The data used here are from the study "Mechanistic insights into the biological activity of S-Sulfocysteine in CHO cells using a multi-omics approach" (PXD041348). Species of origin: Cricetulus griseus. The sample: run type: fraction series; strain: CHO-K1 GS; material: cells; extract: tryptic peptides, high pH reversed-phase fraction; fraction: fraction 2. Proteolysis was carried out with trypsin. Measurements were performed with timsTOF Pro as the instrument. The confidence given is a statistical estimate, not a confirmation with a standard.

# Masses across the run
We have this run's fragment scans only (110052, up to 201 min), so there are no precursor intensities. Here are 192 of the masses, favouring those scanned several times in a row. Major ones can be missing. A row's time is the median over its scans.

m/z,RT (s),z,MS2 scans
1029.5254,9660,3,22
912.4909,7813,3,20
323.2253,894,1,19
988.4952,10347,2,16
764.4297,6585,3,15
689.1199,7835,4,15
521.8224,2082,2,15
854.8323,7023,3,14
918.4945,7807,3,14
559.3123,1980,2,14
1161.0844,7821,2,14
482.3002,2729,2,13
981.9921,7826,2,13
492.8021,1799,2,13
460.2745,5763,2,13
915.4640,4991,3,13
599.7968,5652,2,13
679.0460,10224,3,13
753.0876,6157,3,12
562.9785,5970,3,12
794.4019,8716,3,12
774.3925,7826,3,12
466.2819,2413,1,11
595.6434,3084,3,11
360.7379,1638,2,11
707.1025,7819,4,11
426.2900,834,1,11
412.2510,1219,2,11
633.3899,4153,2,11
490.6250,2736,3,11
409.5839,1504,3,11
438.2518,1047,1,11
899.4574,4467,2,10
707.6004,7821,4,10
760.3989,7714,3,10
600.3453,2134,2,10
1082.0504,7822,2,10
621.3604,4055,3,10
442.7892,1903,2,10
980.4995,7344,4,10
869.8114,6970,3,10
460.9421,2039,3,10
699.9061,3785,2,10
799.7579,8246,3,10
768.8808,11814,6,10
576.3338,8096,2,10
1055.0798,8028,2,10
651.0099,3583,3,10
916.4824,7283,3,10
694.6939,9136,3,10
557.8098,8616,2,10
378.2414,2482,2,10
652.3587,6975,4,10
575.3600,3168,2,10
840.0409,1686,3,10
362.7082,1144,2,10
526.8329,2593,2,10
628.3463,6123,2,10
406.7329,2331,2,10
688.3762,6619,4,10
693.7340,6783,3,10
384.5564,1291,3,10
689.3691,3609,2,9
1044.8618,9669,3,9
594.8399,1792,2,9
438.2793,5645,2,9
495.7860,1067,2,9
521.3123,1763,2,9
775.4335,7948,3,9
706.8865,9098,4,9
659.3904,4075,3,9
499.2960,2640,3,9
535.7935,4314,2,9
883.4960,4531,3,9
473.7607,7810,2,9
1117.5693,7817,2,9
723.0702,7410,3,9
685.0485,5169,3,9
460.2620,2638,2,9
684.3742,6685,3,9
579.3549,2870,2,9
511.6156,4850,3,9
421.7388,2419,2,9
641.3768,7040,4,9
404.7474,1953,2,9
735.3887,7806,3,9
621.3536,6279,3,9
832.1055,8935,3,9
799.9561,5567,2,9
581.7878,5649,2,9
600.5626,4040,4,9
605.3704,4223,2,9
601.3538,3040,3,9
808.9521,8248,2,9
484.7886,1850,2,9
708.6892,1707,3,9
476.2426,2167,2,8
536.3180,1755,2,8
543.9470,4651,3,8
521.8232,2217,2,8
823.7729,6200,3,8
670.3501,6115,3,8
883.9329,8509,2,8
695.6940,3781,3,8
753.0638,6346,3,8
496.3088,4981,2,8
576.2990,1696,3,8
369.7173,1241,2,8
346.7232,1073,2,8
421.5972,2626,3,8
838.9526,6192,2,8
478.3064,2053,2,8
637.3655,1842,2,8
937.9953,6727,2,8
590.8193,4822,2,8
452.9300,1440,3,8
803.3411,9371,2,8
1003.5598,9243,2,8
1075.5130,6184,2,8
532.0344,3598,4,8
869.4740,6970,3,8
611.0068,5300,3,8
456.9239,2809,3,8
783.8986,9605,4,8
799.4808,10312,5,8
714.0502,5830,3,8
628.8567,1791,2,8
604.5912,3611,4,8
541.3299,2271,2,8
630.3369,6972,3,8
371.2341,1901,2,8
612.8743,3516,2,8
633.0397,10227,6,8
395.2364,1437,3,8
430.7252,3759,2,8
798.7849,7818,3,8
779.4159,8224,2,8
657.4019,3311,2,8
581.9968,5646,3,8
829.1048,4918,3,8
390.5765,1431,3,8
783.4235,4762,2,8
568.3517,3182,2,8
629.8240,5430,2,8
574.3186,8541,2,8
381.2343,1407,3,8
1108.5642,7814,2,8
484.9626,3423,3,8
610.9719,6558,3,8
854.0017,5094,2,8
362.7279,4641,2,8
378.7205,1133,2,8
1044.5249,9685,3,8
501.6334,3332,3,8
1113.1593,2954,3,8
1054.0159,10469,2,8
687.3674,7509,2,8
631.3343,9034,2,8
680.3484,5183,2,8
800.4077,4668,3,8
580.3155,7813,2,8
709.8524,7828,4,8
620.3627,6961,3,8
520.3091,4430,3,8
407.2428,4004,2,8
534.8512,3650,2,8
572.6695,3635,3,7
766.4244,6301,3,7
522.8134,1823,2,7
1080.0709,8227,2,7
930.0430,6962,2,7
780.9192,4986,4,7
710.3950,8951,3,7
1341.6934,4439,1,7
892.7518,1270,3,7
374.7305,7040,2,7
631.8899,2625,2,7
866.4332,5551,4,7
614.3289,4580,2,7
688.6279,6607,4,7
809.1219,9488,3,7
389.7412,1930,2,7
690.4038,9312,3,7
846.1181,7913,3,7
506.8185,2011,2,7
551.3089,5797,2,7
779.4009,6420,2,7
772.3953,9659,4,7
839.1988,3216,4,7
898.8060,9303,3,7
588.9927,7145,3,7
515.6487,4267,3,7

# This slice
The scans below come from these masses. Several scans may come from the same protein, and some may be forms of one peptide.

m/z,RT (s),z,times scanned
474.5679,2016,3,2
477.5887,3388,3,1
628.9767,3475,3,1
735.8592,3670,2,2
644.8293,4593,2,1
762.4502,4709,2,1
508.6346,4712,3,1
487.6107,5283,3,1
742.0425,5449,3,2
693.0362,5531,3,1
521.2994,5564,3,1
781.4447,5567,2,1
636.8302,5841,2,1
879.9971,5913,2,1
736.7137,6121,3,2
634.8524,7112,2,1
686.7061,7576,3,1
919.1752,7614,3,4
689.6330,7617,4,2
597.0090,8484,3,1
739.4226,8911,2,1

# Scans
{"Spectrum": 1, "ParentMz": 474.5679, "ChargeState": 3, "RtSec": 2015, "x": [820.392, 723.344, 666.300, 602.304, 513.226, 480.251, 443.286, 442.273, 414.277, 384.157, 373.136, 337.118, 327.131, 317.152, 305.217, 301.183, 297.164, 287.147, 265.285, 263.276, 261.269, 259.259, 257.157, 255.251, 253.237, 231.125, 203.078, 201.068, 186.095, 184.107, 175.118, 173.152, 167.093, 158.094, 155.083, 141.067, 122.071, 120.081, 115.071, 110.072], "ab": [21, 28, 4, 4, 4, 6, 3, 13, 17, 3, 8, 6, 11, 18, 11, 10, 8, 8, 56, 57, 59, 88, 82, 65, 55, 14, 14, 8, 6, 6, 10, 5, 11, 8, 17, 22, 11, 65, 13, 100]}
Possible peptides:
1) (+304.21)-HC(+57.02)PGGEGTFR	98%
Annotation:
| m/z | ion |
|---|---|
| 175.118 | y(1) |
| 480.251 | y(4) |
| 723.344 | y(7) |
| 820.392 | y(8) |
| 442.273 | b(1) |
| 602.304 | b(2) |
| 158.094 | y(1)-NH3 |
| 414.277 | a(1) |
| 110.072 | imm(H) |
| 120.081 | imm(F) |

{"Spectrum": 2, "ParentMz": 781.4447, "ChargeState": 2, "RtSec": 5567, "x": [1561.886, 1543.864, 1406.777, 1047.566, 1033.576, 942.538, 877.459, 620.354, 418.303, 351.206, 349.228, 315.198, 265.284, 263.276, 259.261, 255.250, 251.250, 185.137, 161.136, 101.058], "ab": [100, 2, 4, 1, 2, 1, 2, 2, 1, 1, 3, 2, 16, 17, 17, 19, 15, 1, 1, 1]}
Possible peptides:
1) (+304.21)-LSDEQVALVQR	90%
Annotation:
| m/z | ion |
|---|---|
| 942.538 | y(8) |
| 418.303 | b(1) |
| 620.354 | b(3) |
| 877.459 | b(5) |
| 1047.566 | b(7) |
| 1561.886 | precursor |

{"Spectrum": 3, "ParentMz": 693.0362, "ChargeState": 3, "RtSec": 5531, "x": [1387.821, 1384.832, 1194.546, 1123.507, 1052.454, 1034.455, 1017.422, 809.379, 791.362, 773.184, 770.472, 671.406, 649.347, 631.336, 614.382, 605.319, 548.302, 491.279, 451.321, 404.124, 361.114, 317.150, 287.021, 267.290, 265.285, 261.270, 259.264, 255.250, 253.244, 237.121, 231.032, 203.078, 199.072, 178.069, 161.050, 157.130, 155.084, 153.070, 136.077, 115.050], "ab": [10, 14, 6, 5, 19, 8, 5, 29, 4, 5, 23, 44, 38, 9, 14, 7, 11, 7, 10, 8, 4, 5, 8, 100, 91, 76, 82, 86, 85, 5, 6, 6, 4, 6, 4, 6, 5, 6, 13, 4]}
Possible peptides:
1) (+304.21)-ADGTC(+57.02)QDAAIVGYK(+304.21)	99%
Annotation:
| m/z | ion |
|---|---|
| 451.321 | y(1) |
| 614.382 | y(2) |
| 671.406 | y(3) |
| 770.472 | y(4) |
| 491.279 | b(2) |
| 548.302 | b(3) |
| 649.347 | b(4) |
| 809.379 | b(5) |
| 1052.454 | b(7) |
| 1123.507 | b(8) |
| 1194.546 | b(9) |
| 631.336 | b(4)-H2O |
| 791.362 | b(5)-H2O |
| 1034.455 | b(7)-H2O |
| 404.124 | internal C(+57.02)QD |
| 136.077 | imm(Y) |

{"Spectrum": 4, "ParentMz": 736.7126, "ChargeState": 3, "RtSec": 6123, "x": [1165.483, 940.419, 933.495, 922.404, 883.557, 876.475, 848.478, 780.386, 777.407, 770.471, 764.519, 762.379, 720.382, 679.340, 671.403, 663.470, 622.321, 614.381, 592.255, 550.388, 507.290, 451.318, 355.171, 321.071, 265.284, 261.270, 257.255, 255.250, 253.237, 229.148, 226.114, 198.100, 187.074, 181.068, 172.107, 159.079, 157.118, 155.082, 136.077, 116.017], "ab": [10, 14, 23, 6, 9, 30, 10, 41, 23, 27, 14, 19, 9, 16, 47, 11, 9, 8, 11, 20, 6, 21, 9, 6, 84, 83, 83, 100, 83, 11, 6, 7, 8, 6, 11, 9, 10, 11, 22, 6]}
Compared with scan 3, this peptide measures about 131.03 Da heavier. Recurring here: that scan's y(1), y(2), y(3) and y(4). Moved by the same mass: scan 3's b(2) to 622.321 (b(3) here), b(3) to 679.340 (b(4) here), b(4) to 780.386 (b(5) here), b(5) to 940.419 (b(6) here).
Possible peptides:
1) (+304.21)-MADGTC(+57.02)QDAAIVGYK(+304.21)	99%
Annotation:
| m/z | ion |
|---|---|
| 451.318 | y(1) |
| 614.381 | y(2) |
| 671.403 | y(3) |
| 770.471 | y(4) |
| 883.557 | y(5) |
| 507.290 | b(2) |
| 622.321 | b(3) |
| 679.340 | b(4) |
| 780.386 | b(5) |
| 940.419 | b(6) |
| 762.379 | b(5)-H2O |
| 922.404 | b(6)-H2O |
| 1165.483 | b(8)-H2O |
| 136.077 | imm(Y) |

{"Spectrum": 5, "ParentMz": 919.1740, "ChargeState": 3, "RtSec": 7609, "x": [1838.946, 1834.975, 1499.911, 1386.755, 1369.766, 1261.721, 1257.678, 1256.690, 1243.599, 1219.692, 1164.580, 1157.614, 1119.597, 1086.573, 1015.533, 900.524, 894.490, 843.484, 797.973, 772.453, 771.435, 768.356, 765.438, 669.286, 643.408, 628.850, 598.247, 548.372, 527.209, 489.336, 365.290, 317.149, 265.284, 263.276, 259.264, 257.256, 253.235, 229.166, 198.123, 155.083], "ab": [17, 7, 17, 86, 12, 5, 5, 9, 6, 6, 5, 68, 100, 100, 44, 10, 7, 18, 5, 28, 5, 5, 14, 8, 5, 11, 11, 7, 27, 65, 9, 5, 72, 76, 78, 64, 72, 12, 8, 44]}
Possible peptides:
1) (+304.21)-AIPGEAGDAAVLPGLPQEGQEK(+304.21)	99%
Annotation:
| m/z | ion |
|---|---|
| 765.438 | y(4) |
| 894.490 | y(5) |
| 1119.597 | y(7) |
| 1386.755 | y(10) |
| 489.336 | b(2) |
| 643.408 | b(4) |
| 772.453 | b(5) |
| 843.484 | b(6) |
| 900.524 | b(7) |
| 1015.533 | b(8) |
| 1086.573 | b(9) |
| 1157.614 | b(10) |
| 1256.690 | b(11) |
| 1369.766 | b(12) |
| 155.083 | internal PG |
| 527.209 | internal PGEAGD |
| 669.286 | internal PQEGQE |

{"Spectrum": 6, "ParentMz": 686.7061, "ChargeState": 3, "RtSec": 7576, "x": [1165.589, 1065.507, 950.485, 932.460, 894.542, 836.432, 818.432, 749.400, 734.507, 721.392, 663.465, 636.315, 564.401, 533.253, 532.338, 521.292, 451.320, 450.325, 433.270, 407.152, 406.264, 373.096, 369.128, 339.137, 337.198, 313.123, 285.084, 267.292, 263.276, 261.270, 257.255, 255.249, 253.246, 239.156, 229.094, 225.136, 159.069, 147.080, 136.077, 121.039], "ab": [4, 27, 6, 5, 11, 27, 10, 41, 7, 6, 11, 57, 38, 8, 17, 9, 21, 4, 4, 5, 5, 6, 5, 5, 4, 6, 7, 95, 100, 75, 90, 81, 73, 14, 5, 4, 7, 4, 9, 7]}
Possible peptides:
1) (+304.21)-TDDLSNDVC(+57.02)AVLK(+304.21)	99%
Annotation:
| m/z | ion |
|---|---|
| 451.320 | y(1) |
| 564.401 | y(2) |
| 663.465 | y(3) |
| 734.507 | y(4) |
| 894.542 | y(5) |
| 406.264 | b(1) |
| 521.292 | b(2) |
| 636.315 | b(3) |
| 749.400 | b(4) |
| 836.432 | b(5) |
| 950.485 | b(6) |
| 1065.507 | b(7) |
| 818.432 | b(5)-H2O |
| 932.460 | b(6)-H2O |

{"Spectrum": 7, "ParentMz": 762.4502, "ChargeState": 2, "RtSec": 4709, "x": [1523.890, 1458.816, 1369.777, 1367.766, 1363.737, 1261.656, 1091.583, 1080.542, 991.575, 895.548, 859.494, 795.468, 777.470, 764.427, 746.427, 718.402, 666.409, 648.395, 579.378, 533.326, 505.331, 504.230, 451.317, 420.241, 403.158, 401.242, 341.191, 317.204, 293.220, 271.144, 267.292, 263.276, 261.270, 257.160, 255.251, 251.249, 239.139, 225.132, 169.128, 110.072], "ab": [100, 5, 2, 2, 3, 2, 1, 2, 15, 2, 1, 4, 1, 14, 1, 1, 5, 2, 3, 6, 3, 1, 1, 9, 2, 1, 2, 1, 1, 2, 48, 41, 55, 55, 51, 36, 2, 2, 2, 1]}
Possible peptides:
1) (+304.21)-DIPVESQK(+304.21)	90%
Annotation:
| m/z | ion |
|---|---|
| 451.317 | y(1) |
| 579.378 | y(2) |
| 666.409 | y(3) |
| 991.575 | y(6) |
| 420.241 | b(1) |
| 533.326 | b(2) |
| 648.395 | y(3)-H2O |
| 505.331 | a(2) |
| 1523.890 | precursor |

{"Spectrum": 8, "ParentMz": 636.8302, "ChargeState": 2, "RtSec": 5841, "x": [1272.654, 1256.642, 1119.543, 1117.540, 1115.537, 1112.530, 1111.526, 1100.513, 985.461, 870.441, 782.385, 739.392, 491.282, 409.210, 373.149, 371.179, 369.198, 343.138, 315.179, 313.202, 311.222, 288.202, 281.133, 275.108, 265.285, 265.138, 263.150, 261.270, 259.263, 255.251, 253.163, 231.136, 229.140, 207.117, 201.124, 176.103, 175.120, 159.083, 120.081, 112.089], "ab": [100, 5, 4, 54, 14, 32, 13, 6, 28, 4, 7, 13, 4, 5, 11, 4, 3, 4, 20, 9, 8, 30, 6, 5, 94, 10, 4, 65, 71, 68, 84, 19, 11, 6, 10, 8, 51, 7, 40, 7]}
Possible peptides:
1) (+304.21)-GEFTMDLR	99%
Annotation:
| m/z | ion |
|---|---|
| 175.120 | y(1) |
| 288.202 | y(2) |
| 782.385 | y(6) |
| 491.282 | b(2) |
| 739.392 | b(4) |
| 870.441 | b(5) |
| 985.461 | b(6) |
| 1272.654 | precursor |
| 120.081 | imm(F) |

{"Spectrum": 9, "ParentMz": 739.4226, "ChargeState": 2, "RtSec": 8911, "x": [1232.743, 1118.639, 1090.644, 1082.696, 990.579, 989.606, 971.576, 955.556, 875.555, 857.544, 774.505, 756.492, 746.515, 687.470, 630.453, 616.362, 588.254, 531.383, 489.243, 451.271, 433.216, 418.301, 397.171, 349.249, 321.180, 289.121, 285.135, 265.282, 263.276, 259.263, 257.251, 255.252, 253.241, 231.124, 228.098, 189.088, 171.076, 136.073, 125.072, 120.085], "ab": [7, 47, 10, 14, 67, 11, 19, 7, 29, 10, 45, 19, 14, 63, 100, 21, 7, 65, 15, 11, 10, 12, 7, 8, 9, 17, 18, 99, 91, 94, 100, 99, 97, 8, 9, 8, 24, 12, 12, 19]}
Possible peptides:
1) (+304.21)-LLVGSTDQLLD	99%
Annotation:
| m/z | ion |
|---|---|
| 418.301 | b(1) |
| 531.383 | b(2) |
| 630.453 | b(3) |
| 687.470 | b(4) |
| 774.505 | b(5) |
| 875.555 | b(6) |
| 990.579 | b(7) |
| 1118.639 | b(8) |
| 756.492 | b(5)-H2O |
| 857.544 | b(6)-H2O |
| 746.515 | a(5) |
| 1090.644 | a(8) |

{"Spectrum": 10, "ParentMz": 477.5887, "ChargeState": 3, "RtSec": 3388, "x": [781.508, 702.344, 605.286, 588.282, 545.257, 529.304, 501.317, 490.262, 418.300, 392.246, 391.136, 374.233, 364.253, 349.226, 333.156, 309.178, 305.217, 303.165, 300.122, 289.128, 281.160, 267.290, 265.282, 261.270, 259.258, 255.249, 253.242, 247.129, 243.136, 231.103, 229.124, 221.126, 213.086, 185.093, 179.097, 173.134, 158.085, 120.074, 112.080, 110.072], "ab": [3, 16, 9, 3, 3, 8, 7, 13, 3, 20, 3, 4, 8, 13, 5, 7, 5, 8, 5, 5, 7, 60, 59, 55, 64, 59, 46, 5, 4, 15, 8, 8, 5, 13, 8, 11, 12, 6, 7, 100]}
Possible peptides:
1) (+304.21)-SHSLPDSLDR	99%
Annotation:
| m/z | ion |
|---|---|
| 490.262 | y(4) |
| 605.286 | y(5) |
| 702.344 | y(6) |
| 392.246 | b(1) |
| 529.304 | b(2) |
| 364.253 | a(1) |
| 110.072 | imm(H) |

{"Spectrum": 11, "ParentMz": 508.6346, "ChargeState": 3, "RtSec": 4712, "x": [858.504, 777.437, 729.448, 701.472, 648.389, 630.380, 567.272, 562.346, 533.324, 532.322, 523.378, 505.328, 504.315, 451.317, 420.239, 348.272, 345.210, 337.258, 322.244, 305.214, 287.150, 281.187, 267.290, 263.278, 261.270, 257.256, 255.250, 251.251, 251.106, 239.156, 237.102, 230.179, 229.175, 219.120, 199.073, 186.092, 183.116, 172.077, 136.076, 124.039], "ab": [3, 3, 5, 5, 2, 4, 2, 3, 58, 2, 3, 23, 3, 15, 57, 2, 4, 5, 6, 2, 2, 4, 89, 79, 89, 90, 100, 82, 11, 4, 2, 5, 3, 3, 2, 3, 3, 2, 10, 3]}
The same neutral mass as scan 7, at another charge and at about the same time. Recurring here: that scan's b(1), b(2) and y(1).
Possible peptides:
1) (+304.21)-DIPVESQK(+304.21)	99%
Annotation:
| m/z | ion |
|---|---|
| 451.317 | y(1) |
| 420.239 | b(1) |
| 533.324 | b(2) |
| 630.380 | b(3) |
| 729.448 | b(4) |
| 858.504 | b(5) |
| 562.346 | y(2)-NH3 |
| 648.389 | y(3)-H2O |
| 777.437 | y(4)-H2O |
| 505.328 | a(2) |
| 305.214 | tag ion |

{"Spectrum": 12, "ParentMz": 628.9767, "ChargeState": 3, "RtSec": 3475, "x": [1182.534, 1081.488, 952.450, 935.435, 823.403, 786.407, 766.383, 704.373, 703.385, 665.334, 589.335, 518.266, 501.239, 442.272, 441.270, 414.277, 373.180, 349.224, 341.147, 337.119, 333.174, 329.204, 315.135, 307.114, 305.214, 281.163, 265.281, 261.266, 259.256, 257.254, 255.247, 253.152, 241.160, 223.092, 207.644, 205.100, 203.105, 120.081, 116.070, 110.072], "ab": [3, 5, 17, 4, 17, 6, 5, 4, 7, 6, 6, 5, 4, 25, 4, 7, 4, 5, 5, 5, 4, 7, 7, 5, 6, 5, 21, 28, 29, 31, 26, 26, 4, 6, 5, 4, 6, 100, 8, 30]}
Possible peptides:
1) (+304.21)-HFNTEEGTFQSQR	99%
Annotation:
| m/z | ion |
|---|---|
| 518.266 | y(4) |
| 665.334 | y(5) |
| 333.174 | y(5) 2+ |
| 766.383 | y(6) |
| 823.403 | y(7) |
| 952.450 | y(8) |
| 1081.488 | y(9) |
| 1182.534 | y(10) |
| 442.272 | b(1) |
| 589.335 | b(2) |
| 703.385 | b(3) |
| 373.180 | y(3)-NH3 |
| 501.239 | y(4)-NH3 |
| 414.277 | a(1) |
| 110.072 | imm(H) |
| 120.081 | imm(F) |
| 305.214 | tag ion |

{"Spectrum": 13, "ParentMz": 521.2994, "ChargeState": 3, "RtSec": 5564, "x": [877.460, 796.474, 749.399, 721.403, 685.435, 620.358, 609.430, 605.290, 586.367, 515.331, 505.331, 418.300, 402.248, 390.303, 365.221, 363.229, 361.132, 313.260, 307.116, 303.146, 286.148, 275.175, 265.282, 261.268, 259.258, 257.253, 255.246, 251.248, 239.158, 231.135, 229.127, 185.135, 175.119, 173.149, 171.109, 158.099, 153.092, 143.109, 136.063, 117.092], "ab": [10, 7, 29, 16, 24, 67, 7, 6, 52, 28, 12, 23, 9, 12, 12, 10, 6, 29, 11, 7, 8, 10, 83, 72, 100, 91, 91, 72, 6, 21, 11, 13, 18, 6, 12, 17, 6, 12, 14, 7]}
The same neutral mass as scan 2, at another charge and at about the same time. Recurring here: scan 2's b(1), b(3) and b(5).
Possible peptides:
1) (+304.21)-LSDEQVALVQR	99%
Annotation:
| m/z | ion |
|---|---|
| 175.119 | y(1) |
| 402.248 | y(3) |
| 515.331 | y(4) |
| 586.367 | y(5) |
| 685.435 | y(6) |
| 418.300 | b(1) |
| 505.331 | b(2) |
| 620.358 | b(3) |
| 749.399 | b(4) |
| 877.460 | b(5) |
| 286.148 | y(2)-NH3 |
| 796.474 | y(7)-NH3 |
| 390.303 | a(1) |
| 721.403 | a(4) |

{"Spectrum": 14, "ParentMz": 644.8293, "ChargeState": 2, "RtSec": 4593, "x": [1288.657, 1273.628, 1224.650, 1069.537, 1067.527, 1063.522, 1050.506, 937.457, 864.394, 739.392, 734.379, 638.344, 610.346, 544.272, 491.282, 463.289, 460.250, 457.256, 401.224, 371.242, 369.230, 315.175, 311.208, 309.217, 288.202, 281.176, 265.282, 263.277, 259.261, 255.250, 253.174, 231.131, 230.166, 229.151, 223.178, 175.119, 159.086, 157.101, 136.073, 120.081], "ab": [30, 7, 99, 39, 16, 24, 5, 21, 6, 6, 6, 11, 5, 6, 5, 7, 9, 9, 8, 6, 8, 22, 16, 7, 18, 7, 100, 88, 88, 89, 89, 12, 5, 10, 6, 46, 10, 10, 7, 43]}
Against scan 8, the neutral mass is about 16.00 Da heavier. Recurring here: that scan's b(2), b(4), y(1) and y(2).
Possible peptides:
1) (+304.21)-GEFTM(+15.99)DLR	75%
Annotation:
| m/z | ion |
|---|---|
| 175.119 | y(1) |
| 288.202 | y(2) |
| 491.282 | b(2) |
| 638.344 | b(3) |
| 739.392 | b(4) |
| 734.379 | y(6)-CH4SO |
| 937.457 | b(6)-CH4SO |
| 610.346 | a(3) |
| 120.081 | imm(F) |

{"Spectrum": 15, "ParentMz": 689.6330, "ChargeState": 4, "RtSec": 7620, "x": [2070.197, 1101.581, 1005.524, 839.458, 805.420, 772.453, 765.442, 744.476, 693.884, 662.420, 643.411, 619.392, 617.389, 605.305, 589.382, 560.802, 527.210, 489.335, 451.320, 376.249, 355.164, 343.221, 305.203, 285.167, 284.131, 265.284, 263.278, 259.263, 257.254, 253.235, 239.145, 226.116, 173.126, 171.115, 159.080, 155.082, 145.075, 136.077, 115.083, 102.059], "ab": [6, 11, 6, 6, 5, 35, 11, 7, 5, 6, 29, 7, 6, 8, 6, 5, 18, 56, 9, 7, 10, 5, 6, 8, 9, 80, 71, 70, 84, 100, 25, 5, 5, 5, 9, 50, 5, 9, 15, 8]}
The same neutral mass as scan 5, at another charge and at about the same time. The peaks in common include scan 5's b(2), b(4), b(5) and y(4).
Possible peptides:
1) (+304.21)-AIPGEAGDAAVLPGLPQEGQEK(+304.21)	90%
Annotation:
| m/z | ion |
|---|---|
| 451.320 | y(1) |
| 765.442 | y(4) |
| 693.884 | y(10) 2+ |
| 376.249 | b(1) |
| 489.335 | b(2) |
| 643.411 | b(4) |
| 772.453 | b(5) |
| 1005.524 | y(6)-NH3 |
| 1101.581 | y(7)-H2O |
| 355.164 | internal PQE |
| 527.210 | internal PGEAGD |

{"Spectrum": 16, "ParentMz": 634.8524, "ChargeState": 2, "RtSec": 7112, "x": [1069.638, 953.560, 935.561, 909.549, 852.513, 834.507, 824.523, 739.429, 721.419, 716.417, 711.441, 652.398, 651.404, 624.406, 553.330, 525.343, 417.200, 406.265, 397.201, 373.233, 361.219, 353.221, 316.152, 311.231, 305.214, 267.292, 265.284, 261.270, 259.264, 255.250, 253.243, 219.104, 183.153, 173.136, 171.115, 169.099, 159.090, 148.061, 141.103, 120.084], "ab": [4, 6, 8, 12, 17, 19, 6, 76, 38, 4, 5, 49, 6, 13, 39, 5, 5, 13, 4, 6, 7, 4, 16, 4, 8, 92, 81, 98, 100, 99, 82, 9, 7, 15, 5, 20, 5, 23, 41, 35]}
Possible peptides:
1) (+304.21)-TFVSITPAE	99%
Annotation:
| m/z | ion |
|---|---|
| 148.061 | y(1) |
| 316.152 | y(3) |
| 417.200 | y(4) |
| 406.265 | b(1) |
| 553.330 | b(2) |
| 652.398 | b(3) |
| 739.429 | b(4) |
| 852.513 | b(5) |
| 953.560 | b(6) |
| 721.419 | b(4)-H2O |
| 834.507 | b(5)-H2O |
| 935.561 | b(6)-H2O |
| 624.406 | a(3) |
| 824.523 | a(5) |
| 305.214 | tag ion |

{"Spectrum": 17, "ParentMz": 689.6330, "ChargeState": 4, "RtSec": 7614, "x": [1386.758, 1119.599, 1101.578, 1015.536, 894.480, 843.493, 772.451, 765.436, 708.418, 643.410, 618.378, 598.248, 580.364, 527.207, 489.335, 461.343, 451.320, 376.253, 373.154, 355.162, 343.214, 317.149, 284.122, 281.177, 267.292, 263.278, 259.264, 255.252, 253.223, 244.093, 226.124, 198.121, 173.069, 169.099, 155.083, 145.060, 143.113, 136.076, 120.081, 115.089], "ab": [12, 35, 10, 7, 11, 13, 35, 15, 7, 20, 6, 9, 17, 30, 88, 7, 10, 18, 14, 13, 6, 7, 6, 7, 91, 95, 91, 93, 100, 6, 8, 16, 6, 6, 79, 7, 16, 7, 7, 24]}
Same precursor as scan 15 and at about the same time. The peaks in common include that scan's b(1), b(2), b(4), b(5), y(1) and y(4).
Possible peptides:
1) (+304.21)-AIPGEAGDAAVLPGLPQEGQEK(+304.21)	99%
Annotation:
| m/z | ion |
|---|---|
| 451.320 | y(1) |
| 580.364 | y(2) |
| 708.418 | y(3) |
| 765.436 | y(4) |
| 894.480 | y(5) |
| 1119.599 | y(7) |
| 1386.758 | y(10) |
| 376.253 | b(1) |
| 489.335 | b(2) |
| 643.410 | b(4) |
| 772.451 | b(5) |
| 843.493 | b(6) |
| 1015.536 | b(8) |
| 1101.578 | y(7)-H2O |
| 461.343 | a(2) |
| 244.093 | internal AGD |
| 284.122 | internal PGE |
| 355.162 | internal PQE |
| 527.207 | internal PGEAGD |

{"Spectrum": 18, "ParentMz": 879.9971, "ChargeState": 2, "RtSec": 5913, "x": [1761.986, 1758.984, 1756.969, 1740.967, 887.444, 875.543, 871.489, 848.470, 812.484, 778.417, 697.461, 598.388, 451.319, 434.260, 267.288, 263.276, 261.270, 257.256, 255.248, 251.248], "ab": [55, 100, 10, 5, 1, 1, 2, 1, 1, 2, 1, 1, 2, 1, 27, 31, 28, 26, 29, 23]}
Possible peptides:
1) (+304.21)-ENQTAVDVFK(+304.21)	90%
Annotation:
| m/z | ion |
|---|---|
| 451.319 | y(1) |
| 598.388 | y(2) |
| 697.461 | y(3) |
| 812.484 | y(4) |
| 434.260 | b(1) |
| 871.489 | precursor-NH3 2+ |
| 1758.984 | precursor |

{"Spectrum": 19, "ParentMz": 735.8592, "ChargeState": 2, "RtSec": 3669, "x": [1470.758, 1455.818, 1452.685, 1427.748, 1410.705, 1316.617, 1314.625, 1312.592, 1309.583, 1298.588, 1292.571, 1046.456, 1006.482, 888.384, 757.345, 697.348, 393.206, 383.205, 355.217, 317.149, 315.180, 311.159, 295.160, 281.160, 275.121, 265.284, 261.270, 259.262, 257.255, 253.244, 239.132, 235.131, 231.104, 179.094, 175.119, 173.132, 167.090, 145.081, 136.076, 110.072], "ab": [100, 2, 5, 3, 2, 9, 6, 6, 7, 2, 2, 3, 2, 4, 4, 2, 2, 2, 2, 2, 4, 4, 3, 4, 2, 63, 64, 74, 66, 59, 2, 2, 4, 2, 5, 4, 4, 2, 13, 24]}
Possible peptides:
1) (+304.21)-C(+57.02)YEMASHLR	90%
Annotation:
| m/z | ion |
|---|---|
| 175.119 | y(1) |
| 1006.482 | y(8) |
| 757.345 | b(3) |
| 888.384 | b(4) |
| 1046.456 | b(6) |
| 697.348 | y(6)-NH3 |
| 110.072 | imm(H) |
| 136.076 | imm(Y) |

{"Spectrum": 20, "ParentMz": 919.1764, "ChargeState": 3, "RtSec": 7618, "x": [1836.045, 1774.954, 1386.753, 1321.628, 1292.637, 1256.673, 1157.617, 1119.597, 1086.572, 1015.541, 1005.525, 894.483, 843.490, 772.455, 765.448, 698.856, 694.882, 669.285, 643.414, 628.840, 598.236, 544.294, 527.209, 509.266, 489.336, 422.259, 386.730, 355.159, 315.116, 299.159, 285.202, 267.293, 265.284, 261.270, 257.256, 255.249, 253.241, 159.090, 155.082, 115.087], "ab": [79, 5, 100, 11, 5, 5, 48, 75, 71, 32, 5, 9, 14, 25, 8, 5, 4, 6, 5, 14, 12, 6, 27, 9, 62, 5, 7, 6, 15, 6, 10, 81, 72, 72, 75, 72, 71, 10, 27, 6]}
The same neutral mass as scan 15, at another charge and at about the same time. Shared peaks include scan 15's b(2), b(4), b(5) and y(4).
Possible peptides:
1) (+304.21)-AIPGEAGDAAVLPGLPQEGQEK(+304.21)	99%
Annotation:
| m/z | ion |
|---|---|
| 765.448 | y(4) |
| 894.483 | y(5) |
| 1119.597 | y(7) |
| 1386.753 | y(10) |
| 489.336 | b(2) |
| 643.414 | b(4) |
| 772.455 | b(5) |
| 843.490 | b(6) |
| 1015.541 | b(8) |
| 1086.572 | b(9) |
| 1157.617 | b(10) |
| 1256.673 | b(11) |
| 1005.525 | y(6)-NH3 |
| 355.159 | internal PQE |
| 527.209 | internal PGEAGD |
| 669.285 | internal PQEGQE |

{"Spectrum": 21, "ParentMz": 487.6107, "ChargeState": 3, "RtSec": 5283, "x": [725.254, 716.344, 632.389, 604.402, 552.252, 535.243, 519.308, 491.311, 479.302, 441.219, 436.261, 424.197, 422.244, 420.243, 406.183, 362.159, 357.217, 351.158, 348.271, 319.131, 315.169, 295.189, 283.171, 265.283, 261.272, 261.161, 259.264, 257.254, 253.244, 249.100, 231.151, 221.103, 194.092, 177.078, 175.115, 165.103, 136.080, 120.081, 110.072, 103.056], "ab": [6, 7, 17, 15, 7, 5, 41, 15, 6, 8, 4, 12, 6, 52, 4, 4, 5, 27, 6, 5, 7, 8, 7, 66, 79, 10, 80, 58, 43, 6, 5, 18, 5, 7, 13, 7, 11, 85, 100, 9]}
Possible peptides:
1) (+304.21)-DVLLFQHER	99%
Annotation:
| m/z | ion |
|---|---|
| 441.219 | y(3) |
| 716.344 | y(5) |
| 420.243 | b(1) |
| 519.308 | b(2) |
| 632.389 | b(3) |
| 424.197 | y(3)-NH3 |
| 552.252 | y(4)-NH3 |
| 491.311 | a(2) |
| 604.402 | a(3) |
| 261.161 | internal LF |
| 110.072 | imm(H) |
| 120.081 | imm(F) |

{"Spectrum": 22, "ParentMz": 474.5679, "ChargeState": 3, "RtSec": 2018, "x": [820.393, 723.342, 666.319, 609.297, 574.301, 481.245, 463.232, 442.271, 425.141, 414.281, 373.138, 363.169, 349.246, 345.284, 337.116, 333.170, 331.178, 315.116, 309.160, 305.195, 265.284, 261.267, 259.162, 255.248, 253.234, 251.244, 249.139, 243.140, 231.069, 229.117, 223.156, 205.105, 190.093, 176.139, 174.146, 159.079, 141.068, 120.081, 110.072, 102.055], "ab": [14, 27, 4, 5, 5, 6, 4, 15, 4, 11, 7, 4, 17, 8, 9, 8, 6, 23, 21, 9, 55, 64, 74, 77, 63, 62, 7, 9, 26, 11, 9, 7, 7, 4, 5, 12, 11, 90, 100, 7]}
Same precursor as scan 1 and at about the same time. The peaks in common include that scan's b(1), y(7) and y(8).
Possible peptides:
1) (+304.21)-HC(+57.02)PGGEGTFR	99%
Annotation:
| m/z | ion |
|---|---|
| 609.297 | y(5) |
| 666.319 | y(6) |
| 723.342 | y(7) |
| 820.393 | y(8) |
| 442.271 | b(1) |
| 463.232 | y(4)-NH3 |
| 414.281 | a(1) |
| 102.055 | imm(E) |
| 110.072 | imm(H) |
| 120.081 | imm(F) |

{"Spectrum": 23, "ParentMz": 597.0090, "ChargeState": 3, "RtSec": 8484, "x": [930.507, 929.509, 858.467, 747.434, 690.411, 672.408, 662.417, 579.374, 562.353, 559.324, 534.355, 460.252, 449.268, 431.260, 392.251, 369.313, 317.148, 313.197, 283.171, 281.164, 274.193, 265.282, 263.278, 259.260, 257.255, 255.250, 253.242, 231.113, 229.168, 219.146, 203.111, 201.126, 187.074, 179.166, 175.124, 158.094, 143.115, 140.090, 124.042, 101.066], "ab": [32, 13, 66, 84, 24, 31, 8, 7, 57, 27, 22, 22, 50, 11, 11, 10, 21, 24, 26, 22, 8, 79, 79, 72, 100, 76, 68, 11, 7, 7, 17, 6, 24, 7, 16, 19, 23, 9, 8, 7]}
Possible peptides:
1) (+304.21)-SGLQGLAGEIVGEVR	99%
Annotation:
| m/z | ion |
|---|---|
| 460.252 | y(4) |
| 559.324 | y(5) |
| 672.408 | y(6) |
| 858.467 | y(8) |
| 929.509 | y(9) |
| 392.251 | b(1) |
| 449.268 | b(2) |
| 562.353 | b(3) |
| 690.411 | b(4) |
| 747.434 | b(5) |
| 158.094 | y(1)-NH3 |
| 431.260 | b(2)-H2O |
| 534.355 | a(3) |
| 662.417 | a(4) |

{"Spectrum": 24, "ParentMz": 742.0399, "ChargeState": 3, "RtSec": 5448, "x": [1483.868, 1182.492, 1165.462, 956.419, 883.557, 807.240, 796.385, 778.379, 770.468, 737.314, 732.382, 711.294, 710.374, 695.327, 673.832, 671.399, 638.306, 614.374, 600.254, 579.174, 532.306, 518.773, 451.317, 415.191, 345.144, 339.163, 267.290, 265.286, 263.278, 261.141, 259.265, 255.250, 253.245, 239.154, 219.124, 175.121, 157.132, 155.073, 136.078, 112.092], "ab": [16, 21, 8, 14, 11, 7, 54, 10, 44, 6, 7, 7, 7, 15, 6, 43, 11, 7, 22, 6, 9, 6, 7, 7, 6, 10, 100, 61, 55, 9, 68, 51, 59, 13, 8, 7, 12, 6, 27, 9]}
Relative to scan 4, the neutral mass is about 15.98 Da heavier. The peaks in common include scan 4's y(1), y(2), y(3), y(4) and y(5). Moved by the same mass: scan 4's b(3) to 638.306, b(4) to 695.327, b(5) to 796.385, b(6) to 956.419.
Possible peptides:
1) (+304.21)-M(+15.99)ADGTC(+57.02)QDAAIVGYK(+304.21)	90%
Annotation:
| m/z | ion |
|---|---|
| 451.317 | y(1) |
| 614.374 | y(2) |
| 671.399 | y(3) |
| 770.468 | y(4) |
| 883.557 | y(5) |
| 638.306 | b(3) |
| 695.327 | b(4) |
| 796.385 | b(5) |
| 956.419 | b(6) |
| 732.382 | b(5)-CH4SO |
| 778.379 | b(5)-H2O |
| 1182.492 | b(8)-NH3 |
| 136.078 | imm(Y) |

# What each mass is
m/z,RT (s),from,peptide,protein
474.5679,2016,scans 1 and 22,(+304.21)-HC(+57.02)PGGEGTFR,Wdr74
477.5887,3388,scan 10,(+304.21)-SHSLPDSLDR,Rmdn3
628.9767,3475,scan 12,(+304.21)-HFNTEEGTFQSQR,Wdr74
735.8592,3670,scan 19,(+304.21)-C(+57.02)YEMASHLR,Pfn1
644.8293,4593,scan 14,(+304.21)-GEFTM(+15.99)DLR (uncertain),"Pfn1, if the peptide is right"
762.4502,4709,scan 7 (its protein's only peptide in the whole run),(+304.21)-DIPVESQK(+304.21),Itih5 (rests on one peptide)
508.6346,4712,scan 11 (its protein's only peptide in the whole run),(+304.21)-DIPVESQK(+304.21),Itih5 (rests on one peptide)
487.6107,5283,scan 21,(+304.21)-DVLLFQHER,Tmem223
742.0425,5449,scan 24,(+304.21)-M(+15.99)ADGTC(+57.02)QDAAIVGYK(+304.21),Pfn1
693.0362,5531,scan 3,(+304.21)-ADGTC(+57.02)QDAAIVGYK(+304.21),Pfn1
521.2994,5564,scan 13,(+304.21)-LSDEQVALVQR,Bop1
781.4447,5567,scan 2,(+304.21)-LSDEQVALVQR,Bop1
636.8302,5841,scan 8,(+304.21)-GEFTMDLR,Pfn1
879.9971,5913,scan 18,(+304.21)-ENQTAVDVFK(+304.21),Rheb
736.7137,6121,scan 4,(+304.21)-MADGTC(+57.02)QDAAIVGYK(+304.21),Pfn1
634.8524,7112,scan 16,(+304.21)-TFVSITPAE,Pfn1
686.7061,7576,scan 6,(+304.21)-TDDLSNDVC(+57.02)AVLK(+304.21),Serine/threonine-protein kinase N2 (A0A061ILT0)
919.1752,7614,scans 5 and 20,(+304.21)-AIPGEAGDAAVLPGLPQEGQEK(+304.21),Rmdn3
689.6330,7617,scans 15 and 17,(+304.21)-AIPGEAGDAAVLPGLPQEGQEK(+304.21),Rmdn3
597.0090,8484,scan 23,(+304.21)-SGLQGLAGEIVGEVR,Rmdn3
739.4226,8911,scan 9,(+304.21)-LLVGSTDQLLD,Bop1

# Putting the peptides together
- Scans 1, 12 and 22: 2 peptides of WD repeat-containing protein 74 (Wdr74, G3IHN4). These scans cover residues 69-91 of its 384 residues.
- Scans 2, 9 and 13: 2 peptides of Ribosome biogenesis protein BOP1 (Bop1, G3HWM5). These scans cover residues 182-192 and 476-486 of its 732 residues.
- Scans 3, 4, 8, 16, 19 and 24: 5 peptides of Profilin (Pfn1, A0A3L7GNI5). These scans cover residues 12-26, 39-47, 82-89 and 128-136 of its 140 residues. Scan 14 may belong here too.
- Scans 5, 10, 15, 17, 20 and 23: 3 peptides of Regulator of microtubule dynamics protein 3 (Rmdn3, A0A8C2MC83). These scans cover residues 44-53, 68-89 and 113-127 of its 471 residues.